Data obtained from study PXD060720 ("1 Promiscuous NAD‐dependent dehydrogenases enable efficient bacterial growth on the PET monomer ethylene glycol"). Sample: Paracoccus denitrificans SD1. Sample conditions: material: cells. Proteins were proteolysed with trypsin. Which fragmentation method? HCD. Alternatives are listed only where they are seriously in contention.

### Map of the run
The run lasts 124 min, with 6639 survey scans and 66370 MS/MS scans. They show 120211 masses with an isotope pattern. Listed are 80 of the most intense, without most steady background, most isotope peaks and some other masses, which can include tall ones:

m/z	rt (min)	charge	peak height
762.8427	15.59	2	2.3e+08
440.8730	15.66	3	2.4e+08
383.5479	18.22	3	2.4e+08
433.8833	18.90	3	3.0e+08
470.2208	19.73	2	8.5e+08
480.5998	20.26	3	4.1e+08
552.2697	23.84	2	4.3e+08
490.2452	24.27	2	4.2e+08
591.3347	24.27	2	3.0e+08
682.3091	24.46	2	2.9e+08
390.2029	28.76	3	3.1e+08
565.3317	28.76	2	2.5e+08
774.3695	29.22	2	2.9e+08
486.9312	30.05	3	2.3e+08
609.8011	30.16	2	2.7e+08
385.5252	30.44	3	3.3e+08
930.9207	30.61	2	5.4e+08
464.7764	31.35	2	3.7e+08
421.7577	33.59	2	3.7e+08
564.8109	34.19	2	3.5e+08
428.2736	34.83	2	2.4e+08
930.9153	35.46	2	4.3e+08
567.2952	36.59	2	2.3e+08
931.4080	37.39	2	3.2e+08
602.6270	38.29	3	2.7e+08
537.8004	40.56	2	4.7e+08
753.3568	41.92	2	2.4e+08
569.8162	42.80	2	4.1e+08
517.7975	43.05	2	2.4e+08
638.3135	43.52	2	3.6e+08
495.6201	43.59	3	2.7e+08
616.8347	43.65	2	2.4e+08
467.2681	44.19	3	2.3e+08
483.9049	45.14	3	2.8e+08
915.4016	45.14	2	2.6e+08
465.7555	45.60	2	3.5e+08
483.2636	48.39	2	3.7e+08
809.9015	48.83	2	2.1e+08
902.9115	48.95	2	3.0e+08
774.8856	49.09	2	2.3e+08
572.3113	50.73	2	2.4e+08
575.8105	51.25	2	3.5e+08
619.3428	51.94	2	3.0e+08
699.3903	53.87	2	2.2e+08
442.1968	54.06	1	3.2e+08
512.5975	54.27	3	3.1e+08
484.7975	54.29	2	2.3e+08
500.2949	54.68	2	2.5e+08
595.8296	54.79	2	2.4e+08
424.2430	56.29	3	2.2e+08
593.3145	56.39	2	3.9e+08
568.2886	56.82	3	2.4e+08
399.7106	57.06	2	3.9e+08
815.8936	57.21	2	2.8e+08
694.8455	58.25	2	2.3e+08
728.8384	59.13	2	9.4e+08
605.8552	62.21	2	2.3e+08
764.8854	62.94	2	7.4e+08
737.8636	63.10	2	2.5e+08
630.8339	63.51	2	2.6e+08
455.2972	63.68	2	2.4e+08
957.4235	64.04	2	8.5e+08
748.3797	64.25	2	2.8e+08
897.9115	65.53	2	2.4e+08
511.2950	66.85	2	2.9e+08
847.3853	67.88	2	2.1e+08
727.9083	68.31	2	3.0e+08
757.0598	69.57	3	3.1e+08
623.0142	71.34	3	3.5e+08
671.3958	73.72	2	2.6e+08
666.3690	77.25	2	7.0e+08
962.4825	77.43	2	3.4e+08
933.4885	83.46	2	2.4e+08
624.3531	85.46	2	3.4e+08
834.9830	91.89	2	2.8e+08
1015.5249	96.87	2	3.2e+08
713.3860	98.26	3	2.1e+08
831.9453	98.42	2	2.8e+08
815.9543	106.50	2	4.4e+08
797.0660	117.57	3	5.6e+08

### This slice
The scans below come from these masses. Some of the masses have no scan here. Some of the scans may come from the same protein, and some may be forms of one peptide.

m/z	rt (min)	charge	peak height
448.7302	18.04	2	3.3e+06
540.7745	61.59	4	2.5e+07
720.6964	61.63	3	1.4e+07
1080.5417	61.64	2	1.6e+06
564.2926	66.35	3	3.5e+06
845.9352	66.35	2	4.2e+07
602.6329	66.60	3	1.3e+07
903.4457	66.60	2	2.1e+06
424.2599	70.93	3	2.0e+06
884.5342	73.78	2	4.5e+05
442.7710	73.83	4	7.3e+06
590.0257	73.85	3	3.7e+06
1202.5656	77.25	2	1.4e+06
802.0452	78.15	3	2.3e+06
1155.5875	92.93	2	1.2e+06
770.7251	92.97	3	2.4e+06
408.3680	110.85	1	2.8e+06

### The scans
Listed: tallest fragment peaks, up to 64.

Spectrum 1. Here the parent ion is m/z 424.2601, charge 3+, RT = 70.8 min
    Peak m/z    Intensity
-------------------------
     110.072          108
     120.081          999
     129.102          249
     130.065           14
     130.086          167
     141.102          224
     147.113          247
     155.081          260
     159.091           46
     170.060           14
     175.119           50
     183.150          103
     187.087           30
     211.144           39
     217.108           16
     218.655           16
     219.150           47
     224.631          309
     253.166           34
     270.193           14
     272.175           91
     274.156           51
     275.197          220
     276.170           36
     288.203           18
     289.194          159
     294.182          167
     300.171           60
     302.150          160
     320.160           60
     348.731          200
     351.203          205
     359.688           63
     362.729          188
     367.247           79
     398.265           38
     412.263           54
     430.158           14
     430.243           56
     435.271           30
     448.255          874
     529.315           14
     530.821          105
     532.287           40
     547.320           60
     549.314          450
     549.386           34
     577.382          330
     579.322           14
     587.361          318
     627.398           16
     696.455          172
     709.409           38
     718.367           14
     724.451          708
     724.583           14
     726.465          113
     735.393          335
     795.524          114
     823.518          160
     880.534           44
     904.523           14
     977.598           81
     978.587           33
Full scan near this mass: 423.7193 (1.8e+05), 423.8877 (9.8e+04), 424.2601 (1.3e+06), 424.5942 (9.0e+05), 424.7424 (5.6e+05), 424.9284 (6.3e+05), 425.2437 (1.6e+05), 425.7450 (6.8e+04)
Marked peaks:
- y1, 147.113
- y2, 294.182
- y3, 351.203
- y4, 448.255
- y4²⁺, 224.631
- y5, 547.320
- y8, 904.523
- y9²⁺, 530.821
- y10²⁺, 587.361
- b2, 211.144
- b3, 367.247
- b5, 577.382
- b5²⁺, 289.194
- b6, 724.451
- b6²⁺, 362.729
- b7, 823.518
- b7²⁺, 412.263
- b9, 977.598
- y1-H2O, 129.102
- y1-NH3, 130.086
- y2-H2O, 276.170
- y4-H2O, 430.243
- b3-H2O²⁺, 175.119
- a2, 183.150
- a5, 549.386
- a6, 696.455
- a7, 795.524
- int(PG), 155.081
- int(IR), 270.193
- int(PGF), 302.150
- immonium F, 120.081
Call: PIRPLFVPGFK, 0.99
From: Polyribonucleotide nucleotidyltransferase (pnp, A1B5P9)

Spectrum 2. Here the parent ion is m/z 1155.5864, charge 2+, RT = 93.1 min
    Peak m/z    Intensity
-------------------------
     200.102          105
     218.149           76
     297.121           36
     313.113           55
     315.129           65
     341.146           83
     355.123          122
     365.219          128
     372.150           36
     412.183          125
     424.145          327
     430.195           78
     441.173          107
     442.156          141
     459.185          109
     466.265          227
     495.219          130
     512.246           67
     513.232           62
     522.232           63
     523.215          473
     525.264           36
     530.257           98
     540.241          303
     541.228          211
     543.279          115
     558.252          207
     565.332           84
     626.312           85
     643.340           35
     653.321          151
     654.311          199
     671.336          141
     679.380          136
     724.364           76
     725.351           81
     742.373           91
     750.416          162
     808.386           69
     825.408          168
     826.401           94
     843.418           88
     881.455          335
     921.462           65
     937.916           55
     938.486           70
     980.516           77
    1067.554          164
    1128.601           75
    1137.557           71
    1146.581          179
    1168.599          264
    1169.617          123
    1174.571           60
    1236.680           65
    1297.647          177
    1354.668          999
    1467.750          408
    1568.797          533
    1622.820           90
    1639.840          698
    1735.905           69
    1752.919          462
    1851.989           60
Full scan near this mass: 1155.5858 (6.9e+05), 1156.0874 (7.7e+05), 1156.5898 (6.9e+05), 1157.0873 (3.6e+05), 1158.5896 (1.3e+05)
Marked peaks:
- y2, 218.149
- y3, 365.219
- y4, 466.265
- y5, 565.332
- y6, 679.380
- y7, 750.416
- y8, 881.455
- y9, 980.516
- y10, 1067.554
- y11, 1168.599
- y12, 1297.647
- y13, 1354.668
- y14, 1467.750
- y15, 1568.797
- y16, 1639.840
- y17, 1752.919
- y18, 1851.989
- b2, 200.102
- b3, 315.129
- b4, 372.150
- b5, 459.185
- b6, 558.252
- b7, 671.336
- b8, 742.373
- b9, 843.418
- y16-NH3, 1622.820
- y17-NH3, 1735.905
- b3-H2O, 297.121
- b4-NH3, 355.123
- b5-H2O, 441.173
- b5-NH3, 442.156
- b6-H2O, 540.241
- b6-NH3, 541.228
- b7-H2O, 653.321
- b7-NH3, 654.311
- b8-H2O, 724.364
- b8-NH3, 725.351
- b9-H2O, 825.408
- b9-NH3, 826.401
- b10-H2O, 938.486
- a6, 530.257
- a7, 643.340
- precursor-H2O²⁺, 1146.581
Call: QADGSVIATLGETSVMANVTFAK, 0.99
From: Polyribonucleotide nucleotidyltransferase (pnp, A1B5P9)

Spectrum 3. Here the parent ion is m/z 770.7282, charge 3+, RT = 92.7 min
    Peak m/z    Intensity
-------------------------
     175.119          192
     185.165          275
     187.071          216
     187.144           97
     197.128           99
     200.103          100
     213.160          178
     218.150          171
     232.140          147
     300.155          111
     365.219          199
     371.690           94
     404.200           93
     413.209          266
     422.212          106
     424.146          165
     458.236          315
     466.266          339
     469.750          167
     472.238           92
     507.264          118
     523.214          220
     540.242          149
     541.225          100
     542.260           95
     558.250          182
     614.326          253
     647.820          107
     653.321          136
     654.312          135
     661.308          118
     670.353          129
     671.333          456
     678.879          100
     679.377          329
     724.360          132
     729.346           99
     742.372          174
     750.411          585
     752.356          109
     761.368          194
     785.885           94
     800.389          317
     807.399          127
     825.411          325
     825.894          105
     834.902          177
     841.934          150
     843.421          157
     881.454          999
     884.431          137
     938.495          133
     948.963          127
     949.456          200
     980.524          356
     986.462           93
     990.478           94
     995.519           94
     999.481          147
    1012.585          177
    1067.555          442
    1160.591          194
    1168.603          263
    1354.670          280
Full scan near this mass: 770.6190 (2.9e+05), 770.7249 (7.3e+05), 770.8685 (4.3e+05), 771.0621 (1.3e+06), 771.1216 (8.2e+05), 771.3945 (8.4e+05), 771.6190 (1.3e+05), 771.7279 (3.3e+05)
Same neutral mass as scan 2, in a different charge state and at about the same time. Shared peaks include that scan's y4, y6, y7, y8, y9, y10, y11 and y13.
Marked peaks:
- y2, 218.150
- y3, 365.219
- y4, 466.266
- y6, 679.377
- y7, 750.411
- y8, 881.454
- y9, 980.524
- y10, 1067.555
- y11, 1168.603
- y13, 1354.670
- b2, 200.103
- b6, 558.250
- b7, 671.333
- b8, 742.372
- b9, 843.421
- b6-H2O, 540.242
- b6-NH3, 541.225
- b7-H2O, 653.321
- b7-NH3, 654.312
- b8-H2O, 724.360
- b9-H2O, 825.411
- b10-H2O, 938.495
- b11-H2O, 995.519
- int(VI-CO), 185.165
- int(AD), 187.071
- int(VI), 213.160
- int(LGE), 300.155
Call: QADGSVIATLGETSVMANVTFAK, 0.99
From: Polyribonucleotide nucleotidyltransferase (pnp, A1B5P9)

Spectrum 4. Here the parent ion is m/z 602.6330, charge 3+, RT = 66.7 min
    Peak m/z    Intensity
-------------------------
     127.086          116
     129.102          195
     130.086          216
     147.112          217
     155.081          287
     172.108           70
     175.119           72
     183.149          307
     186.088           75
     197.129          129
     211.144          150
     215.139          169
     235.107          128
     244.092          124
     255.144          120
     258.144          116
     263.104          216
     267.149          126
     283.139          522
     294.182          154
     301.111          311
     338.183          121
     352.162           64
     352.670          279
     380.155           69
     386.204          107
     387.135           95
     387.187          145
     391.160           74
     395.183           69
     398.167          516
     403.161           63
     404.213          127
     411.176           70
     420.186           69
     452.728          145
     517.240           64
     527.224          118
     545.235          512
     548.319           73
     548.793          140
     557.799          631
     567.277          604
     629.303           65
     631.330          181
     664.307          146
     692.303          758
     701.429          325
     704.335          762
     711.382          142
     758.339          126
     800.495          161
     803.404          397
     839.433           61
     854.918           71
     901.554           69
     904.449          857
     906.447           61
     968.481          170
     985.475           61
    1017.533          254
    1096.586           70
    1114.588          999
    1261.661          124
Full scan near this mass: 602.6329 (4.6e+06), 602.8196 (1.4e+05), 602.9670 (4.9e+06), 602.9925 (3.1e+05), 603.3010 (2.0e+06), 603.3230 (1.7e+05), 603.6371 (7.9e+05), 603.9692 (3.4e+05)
Marked peaks:
- y1, 147.112
- y3, 404.213
- y4, 567.277
- y5, 704.335
- y5²⁺, 352.670
- y6, 803.404
- y7, 904.449
- y7²⁺, 452.728
- y8, 1017.533
- y9, 1114.588
- y9²⁺, 557.799
- y10, 1261.661
- y10²⁺, 631.330
- y14²⁺, 854.918
- b2, 155.081
- b3, 283.139
- b4, 398.167
- b5, 545.235
- b6, 692.303
- y1-H2O, 129.102
- y1-NH3, 130.086
- y2-H2O, 258.144
- y3-H2O, 386.204
- y3-NH3, 387.187
- y9-H2O, 1096.586
- y9-H2O²⁺, 548.793
- b4-H2O, 380.155
- b5-H2O, 527.224
- b9-H2O, 985.475
- a2, 127.086
- a3, 255.144
- a5, 517.240
- a6, 664.307
- int(PL-CO), 183.149
- int(GQ), 186.088
- int(LT-H2O), 197.129
- int(PL), 211.144
- int(LT), 215.139
- int(DF-CO), 235.107
- int(QD), 244.092
- int(DF), 263.104
- int(GQD), 301.111
- int(TVH), 338.183
- int(QDF), 391.160
- int(PLTVH), 548.319
- int(PLTVHY), 711.382
Call: PGQDFFPLTVHYQEK, 0.99
From: Polyribonucleotide nucleotidyltransferase (pnp, A1B5P9)

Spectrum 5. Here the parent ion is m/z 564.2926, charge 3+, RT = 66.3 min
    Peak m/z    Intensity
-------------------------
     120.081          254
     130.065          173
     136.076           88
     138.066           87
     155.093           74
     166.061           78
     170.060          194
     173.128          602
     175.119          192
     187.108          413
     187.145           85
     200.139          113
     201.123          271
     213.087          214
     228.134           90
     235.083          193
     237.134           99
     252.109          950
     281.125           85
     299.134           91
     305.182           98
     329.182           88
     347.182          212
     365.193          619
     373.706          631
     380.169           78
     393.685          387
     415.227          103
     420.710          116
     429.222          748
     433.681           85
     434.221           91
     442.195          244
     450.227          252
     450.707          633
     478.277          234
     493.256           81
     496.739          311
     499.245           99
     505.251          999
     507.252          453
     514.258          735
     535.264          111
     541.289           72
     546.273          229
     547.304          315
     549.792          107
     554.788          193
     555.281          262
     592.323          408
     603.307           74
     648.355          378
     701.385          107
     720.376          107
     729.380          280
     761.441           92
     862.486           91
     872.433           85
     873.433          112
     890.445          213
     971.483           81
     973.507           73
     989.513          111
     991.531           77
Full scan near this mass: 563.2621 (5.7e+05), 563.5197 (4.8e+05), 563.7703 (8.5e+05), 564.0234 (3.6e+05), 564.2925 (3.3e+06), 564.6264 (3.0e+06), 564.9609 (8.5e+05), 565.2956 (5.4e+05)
Marked peaks:
- y3, 305.182
- y4, 434.221
- y5, 547.304
- y6, 648.355
- y7, 761.441
- y8, 862.486
- y9, 991.531
- b2, 201.123
- b3, 329.182
- y2-NH3, 187.108
- a2, 173.128
Call: SIQWGQETLTLETGK, 0.99
From: Polyribonucleotide nucleotidyltransferase (pnp, A1B5P9)

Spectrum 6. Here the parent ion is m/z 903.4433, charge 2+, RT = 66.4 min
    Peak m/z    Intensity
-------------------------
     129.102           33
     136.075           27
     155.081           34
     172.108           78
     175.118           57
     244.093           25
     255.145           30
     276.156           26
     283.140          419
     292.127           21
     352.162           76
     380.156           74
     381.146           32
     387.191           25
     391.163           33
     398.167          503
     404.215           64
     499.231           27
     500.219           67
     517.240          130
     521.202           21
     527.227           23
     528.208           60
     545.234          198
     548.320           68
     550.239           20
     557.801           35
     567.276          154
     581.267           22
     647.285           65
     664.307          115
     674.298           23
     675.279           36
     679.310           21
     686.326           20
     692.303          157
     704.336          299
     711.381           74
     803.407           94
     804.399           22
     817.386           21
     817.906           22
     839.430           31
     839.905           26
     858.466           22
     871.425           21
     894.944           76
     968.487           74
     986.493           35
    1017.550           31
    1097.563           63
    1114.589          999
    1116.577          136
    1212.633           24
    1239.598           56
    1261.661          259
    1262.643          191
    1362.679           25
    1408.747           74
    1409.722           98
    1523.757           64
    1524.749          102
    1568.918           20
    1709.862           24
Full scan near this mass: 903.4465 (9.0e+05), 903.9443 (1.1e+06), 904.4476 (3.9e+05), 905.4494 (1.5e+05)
Same neutral mass as scan 4, at another charge and at about the same time. Shared peaks include that scan's y3, y4, y5, y6, y8, y9, y9²⁺ and y10.
Marked peaks:
- y2, 276.156
- y3, 404.215
- y4, 567.276
- y5, 704.336
- y6, 803.407
- y8, 1017.550
- y9, 1114.589
- y9²⁺, 557.801
- y10, 1261.661
- y11, 1408.747
- y12, 1523.757
- b2, 155.081
- b3, 283.140
- b4, 398.167
- b5, 545.234
- b6, 692.303
- b11, 1239.598
- y1-H2O, 129.102
- y3-NH3, 387.191
- y5-H2O, 686.326
- y9-NH3, 1097.563
- y13-NH3²⁺, 817.906
- b4-H2O, 380.156
- b4-NH3, 381.146
- b5-H2O, 527.227
- b5-NH3, 528.208
- b6-H2O, 674.298
- b6-NH3, 675.279
- a3, 255.145
- a5, 517.240
- a6, 664.307
- precursor-NH3²⁺, 894.944
- int(QD), 244.093
- int(YQ), 292.127
- int(QDF), 391.163
- int(PLTVH), 548.320
- int(PLTVHY), 711.381
- immonium Y, 136.075
- y12 13C, 1524.749
Call: PGQDFFPLTVHYQEK, 0.99
From: Polyribonucleotide nucleotidyltransferase (pnp, A1B5P9)

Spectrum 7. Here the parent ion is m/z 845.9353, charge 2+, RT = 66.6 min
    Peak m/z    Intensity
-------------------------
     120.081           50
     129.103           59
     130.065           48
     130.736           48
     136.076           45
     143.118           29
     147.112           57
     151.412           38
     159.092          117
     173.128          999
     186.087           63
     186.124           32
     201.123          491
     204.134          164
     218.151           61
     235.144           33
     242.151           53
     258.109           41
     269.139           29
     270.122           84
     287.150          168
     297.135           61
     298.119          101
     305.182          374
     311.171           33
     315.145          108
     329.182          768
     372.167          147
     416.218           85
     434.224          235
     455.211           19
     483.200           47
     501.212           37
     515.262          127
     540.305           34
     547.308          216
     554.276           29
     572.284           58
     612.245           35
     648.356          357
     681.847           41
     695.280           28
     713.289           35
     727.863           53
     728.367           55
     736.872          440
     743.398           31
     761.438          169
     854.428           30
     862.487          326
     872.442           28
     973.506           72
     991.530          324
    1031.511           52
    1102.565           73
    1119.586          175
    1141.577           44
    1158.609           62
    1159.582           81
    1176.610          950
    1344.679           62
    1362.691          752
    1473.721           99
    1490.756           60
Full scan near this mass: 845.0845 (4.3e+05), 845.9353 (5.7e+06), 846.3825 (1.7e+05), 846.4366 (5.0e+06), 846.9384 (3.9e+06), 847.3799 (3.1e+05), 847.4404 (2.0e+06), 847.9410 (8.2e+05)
Same neutral mass as scan 5, at another charge and at about the same time. Shared peaks include scan 5's b3, y3, y4, y5, y6, y7, y8 and y9.
Marked peaks:
- y1, 147.112
- y2, 204.134
- y3, 305.182
- y4, 434.224
- y5, 547.308
- y6, 648.356
- y7, 761.438
- y8, 862.487
- y9, 991.530
- y10, 1119.586
- y11, 1176.610
- y12, 1362.691
- y12²⁺, 681.847
- y13, 1490.756
- b2, 201.123
- b3, 329.182
- b4, 515.262
- b5, 572.284
- y1-H2O, 129.103
- y2-H2O, 186.124
- y4-H2O, 416.218
- y10-NH3, 1102.565
- y11-H2O, 1158.609
- y11-NH3, 1159.582
- y12-H2O, 1344.679
- y13-NH3, 1473.721
- y13-H2O²⁺, 736.872
- b3-H2O, 311.171
- b5-H2O, 554.276
- a2, 173.128
- int(GQ), 186.087
- int(IQ), 242.151
- int(QE), 258.109
- int(QW-CO), 287.150
- int(QW), 315.145
- int(QWG), 372.167
- int(WGQE), 501.212
- immonium W, 159.092
Call: SIQWGQETLTLETGK, 0.99
From: Polyribonucleotide nucleotidyltransferase (pnp, A1B5P9)

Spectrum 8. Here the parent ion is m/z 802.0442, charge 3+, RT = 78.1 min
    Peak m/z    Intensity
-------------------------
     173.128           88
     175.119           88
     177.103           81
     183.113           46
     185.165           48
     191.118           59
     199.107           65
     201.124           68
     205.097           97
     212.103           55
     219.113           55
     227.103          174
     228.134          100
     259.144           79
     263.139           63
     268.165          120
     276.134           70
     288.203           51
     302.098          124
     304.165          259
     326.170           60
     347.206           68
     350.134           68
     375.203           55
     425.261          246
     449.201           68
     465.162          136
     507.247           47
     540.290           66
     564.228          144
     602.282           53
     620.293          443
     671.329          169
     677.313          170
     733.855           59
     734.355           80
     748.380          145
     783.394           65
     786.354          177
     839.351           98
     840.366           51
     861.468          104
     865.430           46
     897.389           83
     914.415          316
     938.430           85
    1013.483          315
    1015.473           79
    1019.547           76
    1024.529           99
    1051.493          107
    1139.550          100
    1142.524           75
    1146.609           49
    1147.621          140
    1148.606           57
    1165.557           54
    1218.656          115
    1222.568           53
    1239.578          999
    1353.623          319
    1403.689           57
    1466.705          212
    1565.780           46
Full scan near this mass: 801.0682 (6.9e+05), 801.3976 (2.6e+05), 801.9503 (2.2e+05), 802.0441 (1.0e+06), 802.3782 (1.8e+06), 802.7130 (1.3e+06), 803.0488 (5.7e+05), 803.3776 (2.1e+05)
Marked peaks:
- y1, 175.119
- y2, 288.203
- y3, 425.261
- y4, 540.290
- y5, 671.329
- y6, 786.354
- y7, 914.415
- y8, 1013.483
- y8²⁺, 507.247
- y9, 1142.524
- y10, 1239.578
- y10²⁺, 620.293
- y11, 1353.623
- y11²⁺, 677.313
- y12, 1466.705
- y12²⁺, 733.855
- y13, 1565.780
- y13²⁺, 783.394
- y17²⁺, 1015.473
- b3, 304.165
- b4, 375.203
- b8, 839.351
- b9, 938.430
- b11, 1165.557
- y7-NH3, 897.389
- y7-NH3²⁺, 449.201
- a4, 347.206
- int(GF-CO), 177.103
- int(FA-CO), 191.118
- int(PE-CO), 199.107
- int(GF), 205.097
- int(NP), 212.103
- int(FA), 219.113
- int(PE), 227.103
- int(LN), 228.134
- int(YV), 263.139
- int(GFA), 276.134
- int(DGE), 302.098
- int(PEV), 326.170
- int(GEY), 350.134
- int(DGEY), 465.162
- y12²⁺ 13C, 734.355
Call: VGFADGEYVLNPEVQDMDHLR, 0.99
From: Polyribonucleotide nucleotidyltransferase (pnp, A1B5P9)

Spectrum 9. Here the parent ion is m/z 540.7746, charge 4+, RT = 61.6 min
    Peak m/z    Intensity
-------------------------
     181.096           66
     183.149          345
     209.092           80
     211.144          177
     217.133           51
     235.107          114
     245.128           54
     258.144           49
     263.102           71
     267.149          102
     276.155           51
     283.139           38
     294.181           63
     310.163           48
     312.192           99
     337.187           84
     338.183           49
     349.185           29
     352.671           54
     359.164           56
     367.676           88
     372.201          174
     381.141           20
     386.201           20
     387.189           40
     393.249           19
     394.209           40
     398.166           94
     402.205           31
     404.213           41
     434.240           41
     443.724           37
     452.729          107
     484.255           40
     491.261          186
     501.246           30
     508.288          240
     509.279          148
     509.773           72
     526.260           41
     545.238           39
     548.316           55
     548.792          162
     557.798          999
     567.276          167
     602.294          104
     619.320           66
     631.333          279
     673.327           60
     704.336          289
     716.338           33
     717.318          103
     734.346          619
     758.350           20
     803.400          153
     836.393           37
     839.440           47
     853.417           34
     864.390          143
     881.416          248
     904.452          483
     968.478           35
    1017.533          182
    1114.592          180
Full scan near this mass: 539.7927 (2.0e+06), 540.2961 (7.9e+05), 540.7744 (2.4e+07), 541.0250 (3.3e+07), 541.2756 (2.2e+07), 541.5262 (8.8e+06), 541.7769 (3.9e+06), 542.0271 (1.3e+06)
Relative to scan 4, the neutral mass is about 354.19 Da heavier. Recurring here: scan 4's y5²⁺, y6, y7, y7²⁺, y8, y9, y9²⁺ and y10²⁺.
Marked peaks:
- y2, 276.155
- y3, 404.213
- y4, 567.276
- y5, 704.336
- y5²⁺, 352.671
- y6, 803.400
- y6²⁺, 402.205
- y7, 904.452
- y7²⁺, 452.729
- y8, 1017.533
- y9, 1114.592
- y9²⁺, 557.798
- y9³⁺, 372.201
- y10²⁺, 631.333
- y2-H2O, 258.144
- y3-H2O, 386.201
- y3-NH3, 387.189
- y7-H2O²⁺, 443.724
- y9-H2O²⁺, 548.792
- b2-H2O, 209.092
- b3-H2O, 337.187
- b4-H2O, 434.240
- b5-H2O, 491.261
- b6-H2O, 619.320
- b6-H2O²⁺, 310.163
- b7-H2O, 734.346
- b7-H2O²⁺, 367.676
- b8-H2O, 881.416
- int(PL-CO), 183.149
- int(PL), 211.144
- int(FP-CO), 217.133
- int(DF-CO), 235.107
- int(FP), 245.128
- int(DF), 263.102
- int(PGQ), 283.139
- int(PLT-H2O), 294.181
- int(PLT), 312.192
- int(TVH), 338.183
- int(PGQD), 398.166
- int(TVHY), 501.246
- int(PKPGQ), 508.288
- int(PGQDF), 545.238
- int(PLTVH), 548.316
Call: EPKPGQDFFPLTVHYQEK, 0.99
From: Polyribonucleotide nucleotidyltransferase (pnp, A1B5P9)

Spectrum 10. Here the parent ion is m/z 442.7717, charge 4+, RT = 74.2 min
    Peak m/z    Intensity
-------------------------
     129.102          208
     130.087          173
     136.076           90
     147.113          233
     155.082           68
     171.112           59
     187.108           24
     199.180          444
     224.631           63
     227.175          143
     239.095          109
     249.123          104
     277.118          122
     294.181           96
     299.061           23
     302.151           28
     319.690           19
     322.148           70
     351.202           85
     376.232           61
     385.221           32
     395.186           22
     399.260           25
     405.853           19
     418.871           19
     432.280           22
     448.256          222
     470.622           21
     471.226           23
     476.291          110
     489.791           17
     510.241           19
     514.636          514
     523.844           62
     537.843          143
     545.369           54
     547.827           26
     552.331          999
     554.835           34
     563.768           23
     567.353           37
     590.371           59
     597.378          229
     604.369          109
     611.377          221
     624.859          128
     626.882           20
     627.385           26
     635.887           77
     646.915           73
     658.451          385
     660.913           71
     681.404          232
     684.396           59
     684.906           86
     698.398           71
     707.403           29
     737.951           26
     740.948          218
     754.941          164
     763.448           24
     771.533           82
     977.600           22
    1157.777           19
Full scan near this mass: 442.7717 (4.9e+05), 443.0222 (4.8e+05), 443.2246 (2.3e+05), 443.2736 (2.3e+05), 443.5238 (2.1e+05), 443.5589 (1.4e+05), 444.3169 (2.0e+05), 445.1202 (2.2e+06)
Compared with scan 1, the neutral mass is about 497.30 Da heavier. Recurring here: that scan's y1, y2, y3, y4 and y4²⁺. Moved by the same mass, divided by the ion's charge: scan 1's b5²⁺ to 537.843 (b9²⁺ here), b6²⁺ to 611.377 (b10²⁺ here), b7²⁺ to 660.913 (b11²⁺ here).
Marked peaks:
- y1, 147.113
- y2, 294.181
- y3, 351.202
- y4, 448.256
- y4²⁺, 224.631
- y11²⁺, 635.887
- y12³⁺, 476.291
- y13³⁺, 514.636
- y14³⁺, 552.331
- b2, 227.175
- b9²⁺, 537.843
- b10²⁺, 611.377
- b11²⁺, 660.913
- b13²⁺, 737.951
- y1-H2O, 129.102
- y1-NH3, 130.087
- a2, 199.180
- int(PG), 155.082
- int(PGF), 302.151
- int(IDR), 385.221
Call: LIDRPIRPLFVPGFK, 0.99
From: Polyribonucleotide nucleotidyltransferase (pnp, A1B5P9)

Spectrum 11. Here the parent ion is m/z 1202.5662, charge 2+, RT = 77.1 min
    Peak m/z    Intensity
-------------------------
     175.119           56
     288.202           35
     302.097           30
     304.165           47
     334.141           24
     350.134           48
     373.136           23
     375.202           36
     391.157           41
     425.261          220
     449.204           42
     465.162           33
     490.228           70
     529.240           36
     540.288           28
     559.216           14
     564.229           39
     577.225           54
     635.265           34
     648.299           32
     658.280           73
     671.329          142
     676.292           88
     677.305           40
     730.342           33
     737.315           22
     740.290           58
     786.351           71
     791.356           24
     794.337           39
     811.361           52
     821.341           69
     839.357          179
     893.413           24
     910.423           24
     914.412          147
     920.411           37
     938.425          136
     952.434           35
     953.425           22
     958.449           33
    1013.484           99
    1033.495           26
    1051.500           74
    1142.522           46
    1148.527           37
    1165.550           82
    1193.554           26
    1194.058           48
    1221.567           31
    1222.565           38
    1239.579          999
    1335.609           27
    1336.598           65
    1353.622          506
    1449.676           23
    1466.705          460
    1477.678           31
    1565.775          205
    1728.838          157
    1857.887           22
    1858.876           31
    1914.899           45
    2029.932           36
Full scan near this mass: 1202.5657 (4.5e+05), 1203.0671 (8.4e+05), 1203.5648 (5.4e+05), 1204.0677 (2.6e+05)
The same neutral mass as scan 8, at another charge. The peaks in common include scan 8's y6, y7, y8, y9, y10, y11, y12 and y13.
Marked peaks:
- y1, 175.119
- y2, 288.202
- y3, 425.261
- y4, 540.288
- y5, 671.329
- y6, 786.351
- y7, 914.412
- y8, 1013.484
- y9, 1142.522
- y10, 1239.579
- y11, 1353.622
- y12, 1466.705
- y13, 1565.775
- y14, 1728.838
- y15, 1857.887
- y16, 1914.899
- y17, 2029.932
- b3, 304.165
- b4, 375.202
- b5, 490.228
- b7, 676.292
- b8, 839.357
- b9, 938.425
- b10, 1051.500
- b11, 1165.550
- y10-H2O, 1221.567
- y11-H2O, 1335.609
- y11-NH3, 1336.598
- y12-NH3, 1449.676
- b6-H2O, 529.240
- b7-H2O, 658.280
- b8-H2O, 821.341
- b9-H2O, 920.411
- b10-H2O, 1033.495
- b11-NH3, 1148.527
- a7, 648.299
- a8, 811.361
- precursor-H2O²⁺, 1193.554
- precursor-NH3²⁺, 1194.058
- int(DGE), 302.097
- int(FAD), 334.141
- int(GEY), 350.134
- int(ADGE), 373.136
- int(GEYV), 449.204
- int(DGEY), 465.162
- y10-H2O 13C, 1222.565
- y15 13C, 1858.876
Call: VGFADGEYVLNPEVQDMDHLR, 0.99
From: Polyribonucleotide nucleotidyltransferase (pnp, A1B5P9)

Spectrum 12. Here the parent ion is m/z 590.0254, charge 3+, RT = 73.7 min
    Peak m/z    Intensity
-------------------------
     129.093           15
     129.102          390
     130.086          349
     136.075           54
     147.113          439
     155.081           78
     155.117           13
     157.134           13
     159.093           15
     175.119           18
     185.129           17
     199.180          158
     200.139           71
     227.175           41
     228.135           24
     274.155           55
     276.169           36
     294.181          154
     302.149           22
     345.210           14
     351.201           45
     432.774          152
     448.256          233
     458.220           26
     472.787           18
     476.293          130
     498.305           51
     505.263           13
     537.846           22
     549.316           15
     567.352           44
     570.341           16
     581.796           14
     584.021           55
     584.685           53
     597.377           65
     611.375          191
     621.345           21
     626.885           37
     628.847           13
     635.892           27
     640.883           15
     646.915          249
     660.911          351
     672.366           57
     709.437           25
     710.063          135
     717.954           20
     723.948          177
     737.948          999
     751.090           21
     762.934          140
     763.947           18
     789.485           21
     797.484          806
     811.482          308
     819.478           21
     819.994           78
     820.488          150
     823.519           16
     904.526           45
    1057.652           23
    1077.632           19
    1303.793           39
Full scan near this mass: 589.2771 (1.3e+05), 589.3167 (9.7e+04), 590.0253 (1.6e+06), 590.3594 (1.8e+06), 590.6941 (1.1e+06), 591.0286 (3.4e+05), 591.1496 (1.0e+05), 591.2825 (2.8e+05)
The same neutral mass as scan 10, in a different charge state and at about the same time. Shared peaks include that scan's b11²⁺, b13²⁺, y1, y2, y3, y4, y11²⁺ and y12³⁺.
Marked peaks:
- y1, 147.113
- y2, 294.181
- y3, 351.201
- y4, 448.256
- y8, 904.526
- y11²⁺, 635.892
- y12³⁺, 476.293
- b2, 227.175
- b4, 498.305
- b7²⁺, 432.774
- b9²⁺, 537.846
- b10²⁺, 611.375
- b11²⁺, 660.911
- b12²⁺, 709.437
- b13²⁺, 737.948
- b14²⁺, 811.482
- y1-H2O, 129.102
- y1-NH3, 130.086
- y2-H2O, 276.169
- y13-NH3²⁺, 762.934
- y14-NH3²⁺, 819.478
- b8-NH3²⁺, 472.787
- b9-NH3, 1057.652
- b11-NH3, 1303.793
- a2, 199.180
- precursor-H2O³⁺, 584.021
- int(PG), 155.081
- int(PGF), 302.149
Call: LIDRPIRPLFVPGFK, 0.99
From: Polyribonucleotide nucleotidyltransferase (pnp, A1B5P9)

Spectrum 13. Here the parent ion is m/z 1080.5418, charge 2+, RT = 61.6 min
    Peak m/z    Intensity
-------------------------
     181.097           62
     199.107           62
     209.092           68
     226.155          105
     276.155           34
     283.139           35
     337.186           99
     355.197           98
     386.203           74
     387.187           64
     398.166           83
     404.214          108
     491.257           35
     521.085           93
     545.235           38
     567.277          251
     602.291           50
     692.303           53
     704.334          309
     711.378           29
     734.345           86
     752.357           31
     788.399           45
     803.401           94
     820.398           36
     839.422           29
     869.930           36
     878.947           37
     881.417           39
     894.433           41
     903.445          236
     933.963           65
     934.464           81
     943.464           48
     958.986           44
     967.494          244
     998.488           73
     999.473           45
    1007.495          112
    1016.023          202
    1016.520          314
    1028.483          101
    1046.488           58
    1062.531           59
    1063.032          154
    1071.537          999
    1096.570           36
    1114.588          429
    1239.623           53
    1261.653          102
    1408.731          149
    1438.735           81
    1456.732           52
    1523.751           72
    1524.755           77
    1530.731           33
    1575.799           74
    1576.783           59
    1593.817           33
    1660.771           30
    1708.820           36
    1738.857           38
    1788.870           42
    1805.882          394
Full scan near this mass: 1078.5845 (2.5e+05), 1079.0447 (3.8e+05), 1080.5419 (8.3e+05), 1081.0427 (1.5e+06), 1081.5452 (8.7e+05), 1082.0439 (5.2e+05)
The same neutral mass as scan 9, at another charge and at about the same time. Recurring here: scan 9's y2, y3, y4, y5, y6 and y9.
Marked peaks:
- y2, 276.155
- y3, 404.214
- y4, 567.277
- y5, 704.334
- y6, 803.401
- y9, 1114.588
- y10, 1261.653
- y11, 1408.731
- y12, 1523.751
- y14, 1708.820
- y15, 1805.882
- y15²⁺, 903.445
- y16²⁺, 967.494
- y17²⁺, 1016.023
- b3, 355.197
- b7, 752.357
- b9, 1046.488
- b13, 1456.732
- b14, 1593.817
- b15²⁺, 878.947
- b17²⁺, 1007.495
- y3-H2O, 386.203
- y3-NH3, 387.187
- y9-H2O, 1096.570
- y15-NH3, 1788.870
- y15-H2O²⁺, 894.433
- y16-NH3²⁺, 958.986
- b2-H2O, 209.092
- b3-H2O, 337.186
- b5-H2O, 491.257
- b7-H2O, 734.345
- b8-H2O, 881.417
- b9-H2O, 1028.483
- b13-H2O, 1438.735
- b14-H2O, 1575.799
- b14-NH3, 1576.783
- b14-H2O²⁺, 788.399
- b15-H2O, 1738.857
- b15-H2O²⁺, 869.930
- b16-H2O²⁺, 933.963
- b16-NH3²⁺, 934.464
- b17-H2O²⁺, 998.488
- a2, 199.107
- precursor-H2O²⁺, 1071.537
- int(PK), 226.155
- int(PGQ), 283.139
- int(PGQD), 398.166
- int(PGQDF), 545.235
- int(PGQDFF), 692.303
- int(PLTVHY), 711.378
- y17²⁺ 13C, 1016.520
- y12 13C, 1524.755
Call: EPKPGQDFFPLTVHYQEK, 0.99
From: Polyribonucleotide nucleotidyltransferase (pnp, A1B5P9)

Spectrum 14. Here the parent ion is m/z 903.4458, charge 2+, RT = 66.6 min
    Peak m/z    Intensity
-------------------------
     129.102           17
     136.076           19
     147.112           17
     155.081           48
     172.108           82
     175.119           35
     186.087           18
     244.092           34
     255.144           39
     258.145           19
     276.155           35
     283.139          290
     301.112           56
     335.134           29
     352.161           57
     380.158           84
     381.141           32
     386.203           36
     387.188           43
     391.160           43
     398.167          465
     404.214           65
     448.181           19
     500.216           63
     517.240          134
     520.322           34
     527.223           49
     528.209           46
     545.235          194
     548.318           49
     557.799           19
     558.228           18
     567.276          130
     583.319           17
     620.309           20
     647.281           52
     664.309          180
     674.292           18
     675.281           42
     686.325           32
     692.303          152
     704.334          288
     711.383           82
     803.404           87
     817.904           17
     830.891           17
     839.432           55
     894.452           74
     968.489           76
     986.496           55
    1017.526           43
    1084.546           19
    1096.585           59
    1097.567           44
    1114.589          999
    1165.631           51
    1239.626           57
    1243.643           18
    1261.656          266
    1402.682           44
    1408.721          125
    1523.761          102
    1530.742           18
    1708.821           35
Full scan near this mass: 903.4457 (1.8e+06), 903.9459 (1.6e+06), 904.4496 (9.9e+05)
Same neutral mass as scan 4, in a different charge state and at about the same time. Recurring here: scan 4's y3, y4, y5, y6, y8, y9, y9²⁺ and y10.
Marked peaks:
- y1, 147.112
- y2, 276.155
- y3, 404.214
- y4, 567.276
- y5, 704.334
- y6, 803.404
- y8, 1017.526
- y9, 1114.589
- y9²⁺, 557.799
- y10, 1261.656
- y11, 1408.721
- y12, 1523.761
- y14, 1708.821
- b2, 155.081
- b3, 283.139
- b4, 398.167
- b5, 545.235
- b6, 692.303
- b11, 1239.626
- b11²⁺, 620.309
- b12, 1402.682
- b13, 1530.742
- y1-H2O, 129.102
- y2-H2O, 258.145
- y3-H2O, 386.203
- y3-NH3, 387.188
- y5-H2O, 686.325
- y9-H2O, 1096.585
- y9-NH3, 1097.567
- y10-H2O, 1243.643
- y13-NH3²⁺, 817.904
- b4-H2O, 380.158
- b4-NH3, 381.141
- b5-H2O, 527.223
- b5-NH3, 528.209
- b6-H2O, 674.292
- b6-NH3, 675.281
- b10-H2O, 1084.546
- a3, 255.144
- a5, 517.240
- a6, 664.309
- precursor-H2O²⁺, 894.452
- int(GQ), 186.087
- int(QD), 244.092
- int(GQD), 301.112
- int(QDF), 391.160
- int(GQDF), 448.181
- int(PLTVH), 548.318
- int(HYQE), 558.228
- int(PLTVHY), 711.383
- immonium Y, 136.076
Call: PGQDFFPLTVHYQEK, 0.99
From: Polyribonucleotide nucleotidyltransferase (pnp, A1B5P9)

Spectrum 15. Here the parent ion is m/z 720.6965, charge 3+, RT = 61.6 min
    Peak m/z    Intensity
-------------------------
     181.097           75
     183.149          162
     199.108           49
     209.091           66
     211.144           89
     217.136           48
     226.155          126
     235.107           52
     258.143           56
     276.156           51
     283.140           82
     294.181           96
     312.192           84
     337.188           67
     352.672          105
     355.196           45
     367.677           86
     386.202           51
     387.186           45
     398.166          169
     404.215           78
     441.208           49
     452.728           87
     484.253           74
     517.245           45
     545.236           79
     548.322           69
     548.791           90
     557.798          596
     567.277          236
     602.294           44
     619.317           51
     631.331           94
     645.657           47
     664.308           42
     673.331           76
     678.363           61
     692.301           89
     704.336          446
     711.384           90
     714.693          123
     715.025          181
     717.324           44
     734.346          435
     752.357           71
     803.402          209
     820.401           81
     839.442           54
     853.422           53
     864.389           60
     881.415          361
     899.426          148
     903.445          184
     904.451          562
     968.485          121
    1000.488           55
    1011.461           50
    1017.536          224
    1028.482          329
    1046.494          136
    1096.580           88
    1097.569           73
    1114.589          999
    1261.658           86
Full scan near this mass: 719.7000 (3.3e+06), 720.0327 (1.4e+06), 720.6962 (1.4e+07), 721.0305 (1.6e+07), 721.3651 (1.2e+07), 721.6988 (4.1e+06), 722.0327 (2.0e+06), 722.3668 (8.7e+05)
The same neutral mass as scan 13, in a different charge state and at about the same time. Recurring here: that scan's y2, y3, y4, y5, y6, y9, y10 and y15²⁺.
Marked peaks:
- y2, 276.156
- y3, 404.215
- y4, 567.277
- y5, 704.336
- y5²⁺, 352.672
- y6, 803.402
- y7, 904.451
- y7²⁺, 452.728
- y8, 1017.536
- y9, 1114.589
- y9²⁺, 557.798
- y10, 1261.658
- y10²⁺, 631.331
- y15²⁺, 903.445
- b3, 355.196
- b7, 752.357
- b8, 899.426
- b9, 1046.494
- y2-H2O, 258.143
- y3-H2O, 386.202
- y3-NH3, 387.186
- y9-H2O, 1096.580
- y9-NH3, 1097.569
- y9-H2O²⁺, 548.791
- b2-H2O, 209.091
- b3-H2O, 337.188
- b6-H2O, 619.317
- b7-H2O, 734.346
- b7-H2O²⁺, 367.677
- b8-H2O, 881.415
- b8-H2O²⁺, 441.208
- b9-H2O, 1028.482
- a2, 199.108
- precursor-H2O³⁺, 714.693
- precursor-NH3³⁺, 715.025
- int(PL-CO), 183.149
- int(PL), 211.144
- int(PK), 226.155
- int(PGQ), 283.140
- int(PLT-H2O), 294.181
- int(PLT), 312.192
- int(PGQD), 398.166
- int(PGQDF), 545.236
- int(PLTVH), 548.322
- int(PGQDFF), 692.301
- int(PLTVHY), 711.384
Call: EPKPGQDFFPLTVHYQEK, 0.99
From: Polyribonucleotide nucleotidyltransferase (pnp, A1B5P9)

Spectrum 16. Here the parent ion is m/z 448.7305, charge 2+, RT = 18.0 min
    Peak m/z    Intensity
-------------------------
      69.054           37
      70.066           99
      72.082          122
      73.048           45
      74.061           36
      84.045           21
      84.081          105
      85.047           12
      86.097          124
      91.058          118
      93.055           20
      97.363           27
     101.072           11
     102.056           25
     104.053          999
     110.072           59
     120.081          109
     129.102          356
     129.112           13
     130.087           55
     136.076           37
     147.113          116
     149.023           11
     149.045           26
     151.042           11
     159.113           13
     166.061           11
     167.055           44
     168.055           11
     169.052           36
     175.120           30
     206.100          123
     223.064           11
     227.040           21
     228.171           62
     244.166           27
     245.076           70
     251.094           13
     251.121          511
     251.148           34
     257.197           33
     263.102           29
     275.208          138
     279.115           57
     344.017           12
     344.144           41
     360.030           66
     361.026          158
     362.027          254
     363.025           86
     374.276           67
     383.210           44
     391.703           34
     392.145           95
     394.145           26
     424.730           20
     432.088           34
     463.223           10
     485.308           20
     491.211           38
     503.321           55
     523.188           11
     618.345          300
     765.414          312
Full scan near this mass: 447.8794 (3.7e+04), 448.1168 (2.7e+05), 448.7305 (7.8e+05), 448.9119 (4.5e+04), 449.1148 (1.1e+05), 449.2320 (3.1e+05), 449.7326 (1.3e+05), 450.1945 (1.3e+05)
Marked peaks:
- y1, 147.113
- y2, 275.208
- y3, 374.276
- y4, 503.321
- y5, 618.345
- y6, 765.414
- y6²⁺, 383.210
- b2, 279.115
- b3, 394.145
- b4, 523.188
- y1-H2O, 129.102
- y1-NH3, 130.087
- y2-H2O, 257.197
- y4-H2O, 485.308
- a2, 251.121
- int(VK), 228.171
- int(DE), 245.076
- int(FD), 263.102
- int(DEV), 344.144
- int(FDE), 392.145
- int(FDEV), 491.211
- immonium V, 72.082
- immonium E-H2O, 84.045
- immonium K-NH3, 84.081
- immonium E, 102.056
- immonium M, 104.053
- immonium F, 120.081
Call: MFDEVKK, 0.99
From: Polyribonucleotide nucleotidyltransferase (pnp, A1B5P9)

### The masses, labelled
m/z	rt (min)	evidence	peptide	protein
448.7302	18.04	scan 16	MFDEVKK	pnp
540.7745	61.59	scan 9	EPKPGQDFFPLTVHYQEK	pnp
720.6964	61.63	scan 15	EPKPGQDFFPLTVHYQEK	pnp
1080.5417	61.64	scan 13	EPKPGQDFFPLTVHYQEK	pnp
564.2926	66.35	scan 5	SIQWGQETLTLETGK	pnp
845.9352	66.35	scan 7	SIQWGQETLTLETGK	pnp
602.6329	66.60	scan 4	PGQDFFPLTVHYQEK	pnp
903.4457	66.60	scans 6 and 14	PGQDFFPLTVHYQEK	pnp
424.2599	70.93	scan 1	PIRPLFVPGFK	pnp
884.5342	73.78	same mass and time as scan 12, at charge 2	LIDRPIRPLFVPGFK	pnp
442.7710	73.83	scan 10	LIDRPIRPLFVPGFK	pnp
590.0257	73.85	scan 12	LIDRPIRPLFVPGFK	pnp
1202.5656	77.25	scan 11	VGFADGEYVLNPEVQDMDHLR	pnp
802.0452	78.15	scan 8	VGFADGEYVLNPEVQDMDHLR	pnp
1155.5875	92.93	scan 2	QADGSVIATLGETSVMANVTFAK	pnp
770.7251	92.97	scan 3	QADGSVIATLGETSVMANVTFAK	pnp
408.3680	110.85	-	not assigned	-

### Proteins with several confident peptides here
- Scans 1, 2, 3, 4, 5, 6, 7, 8, 9, 10, 11, 12, 13, 14, 15 and 16: 8 peptides of Polyribonucleotide nucleotidyltransferase (pnp, A1B5P9). These scans cover residues 1-22, 26-66, 94-108 and 154-174 of its 715 residues.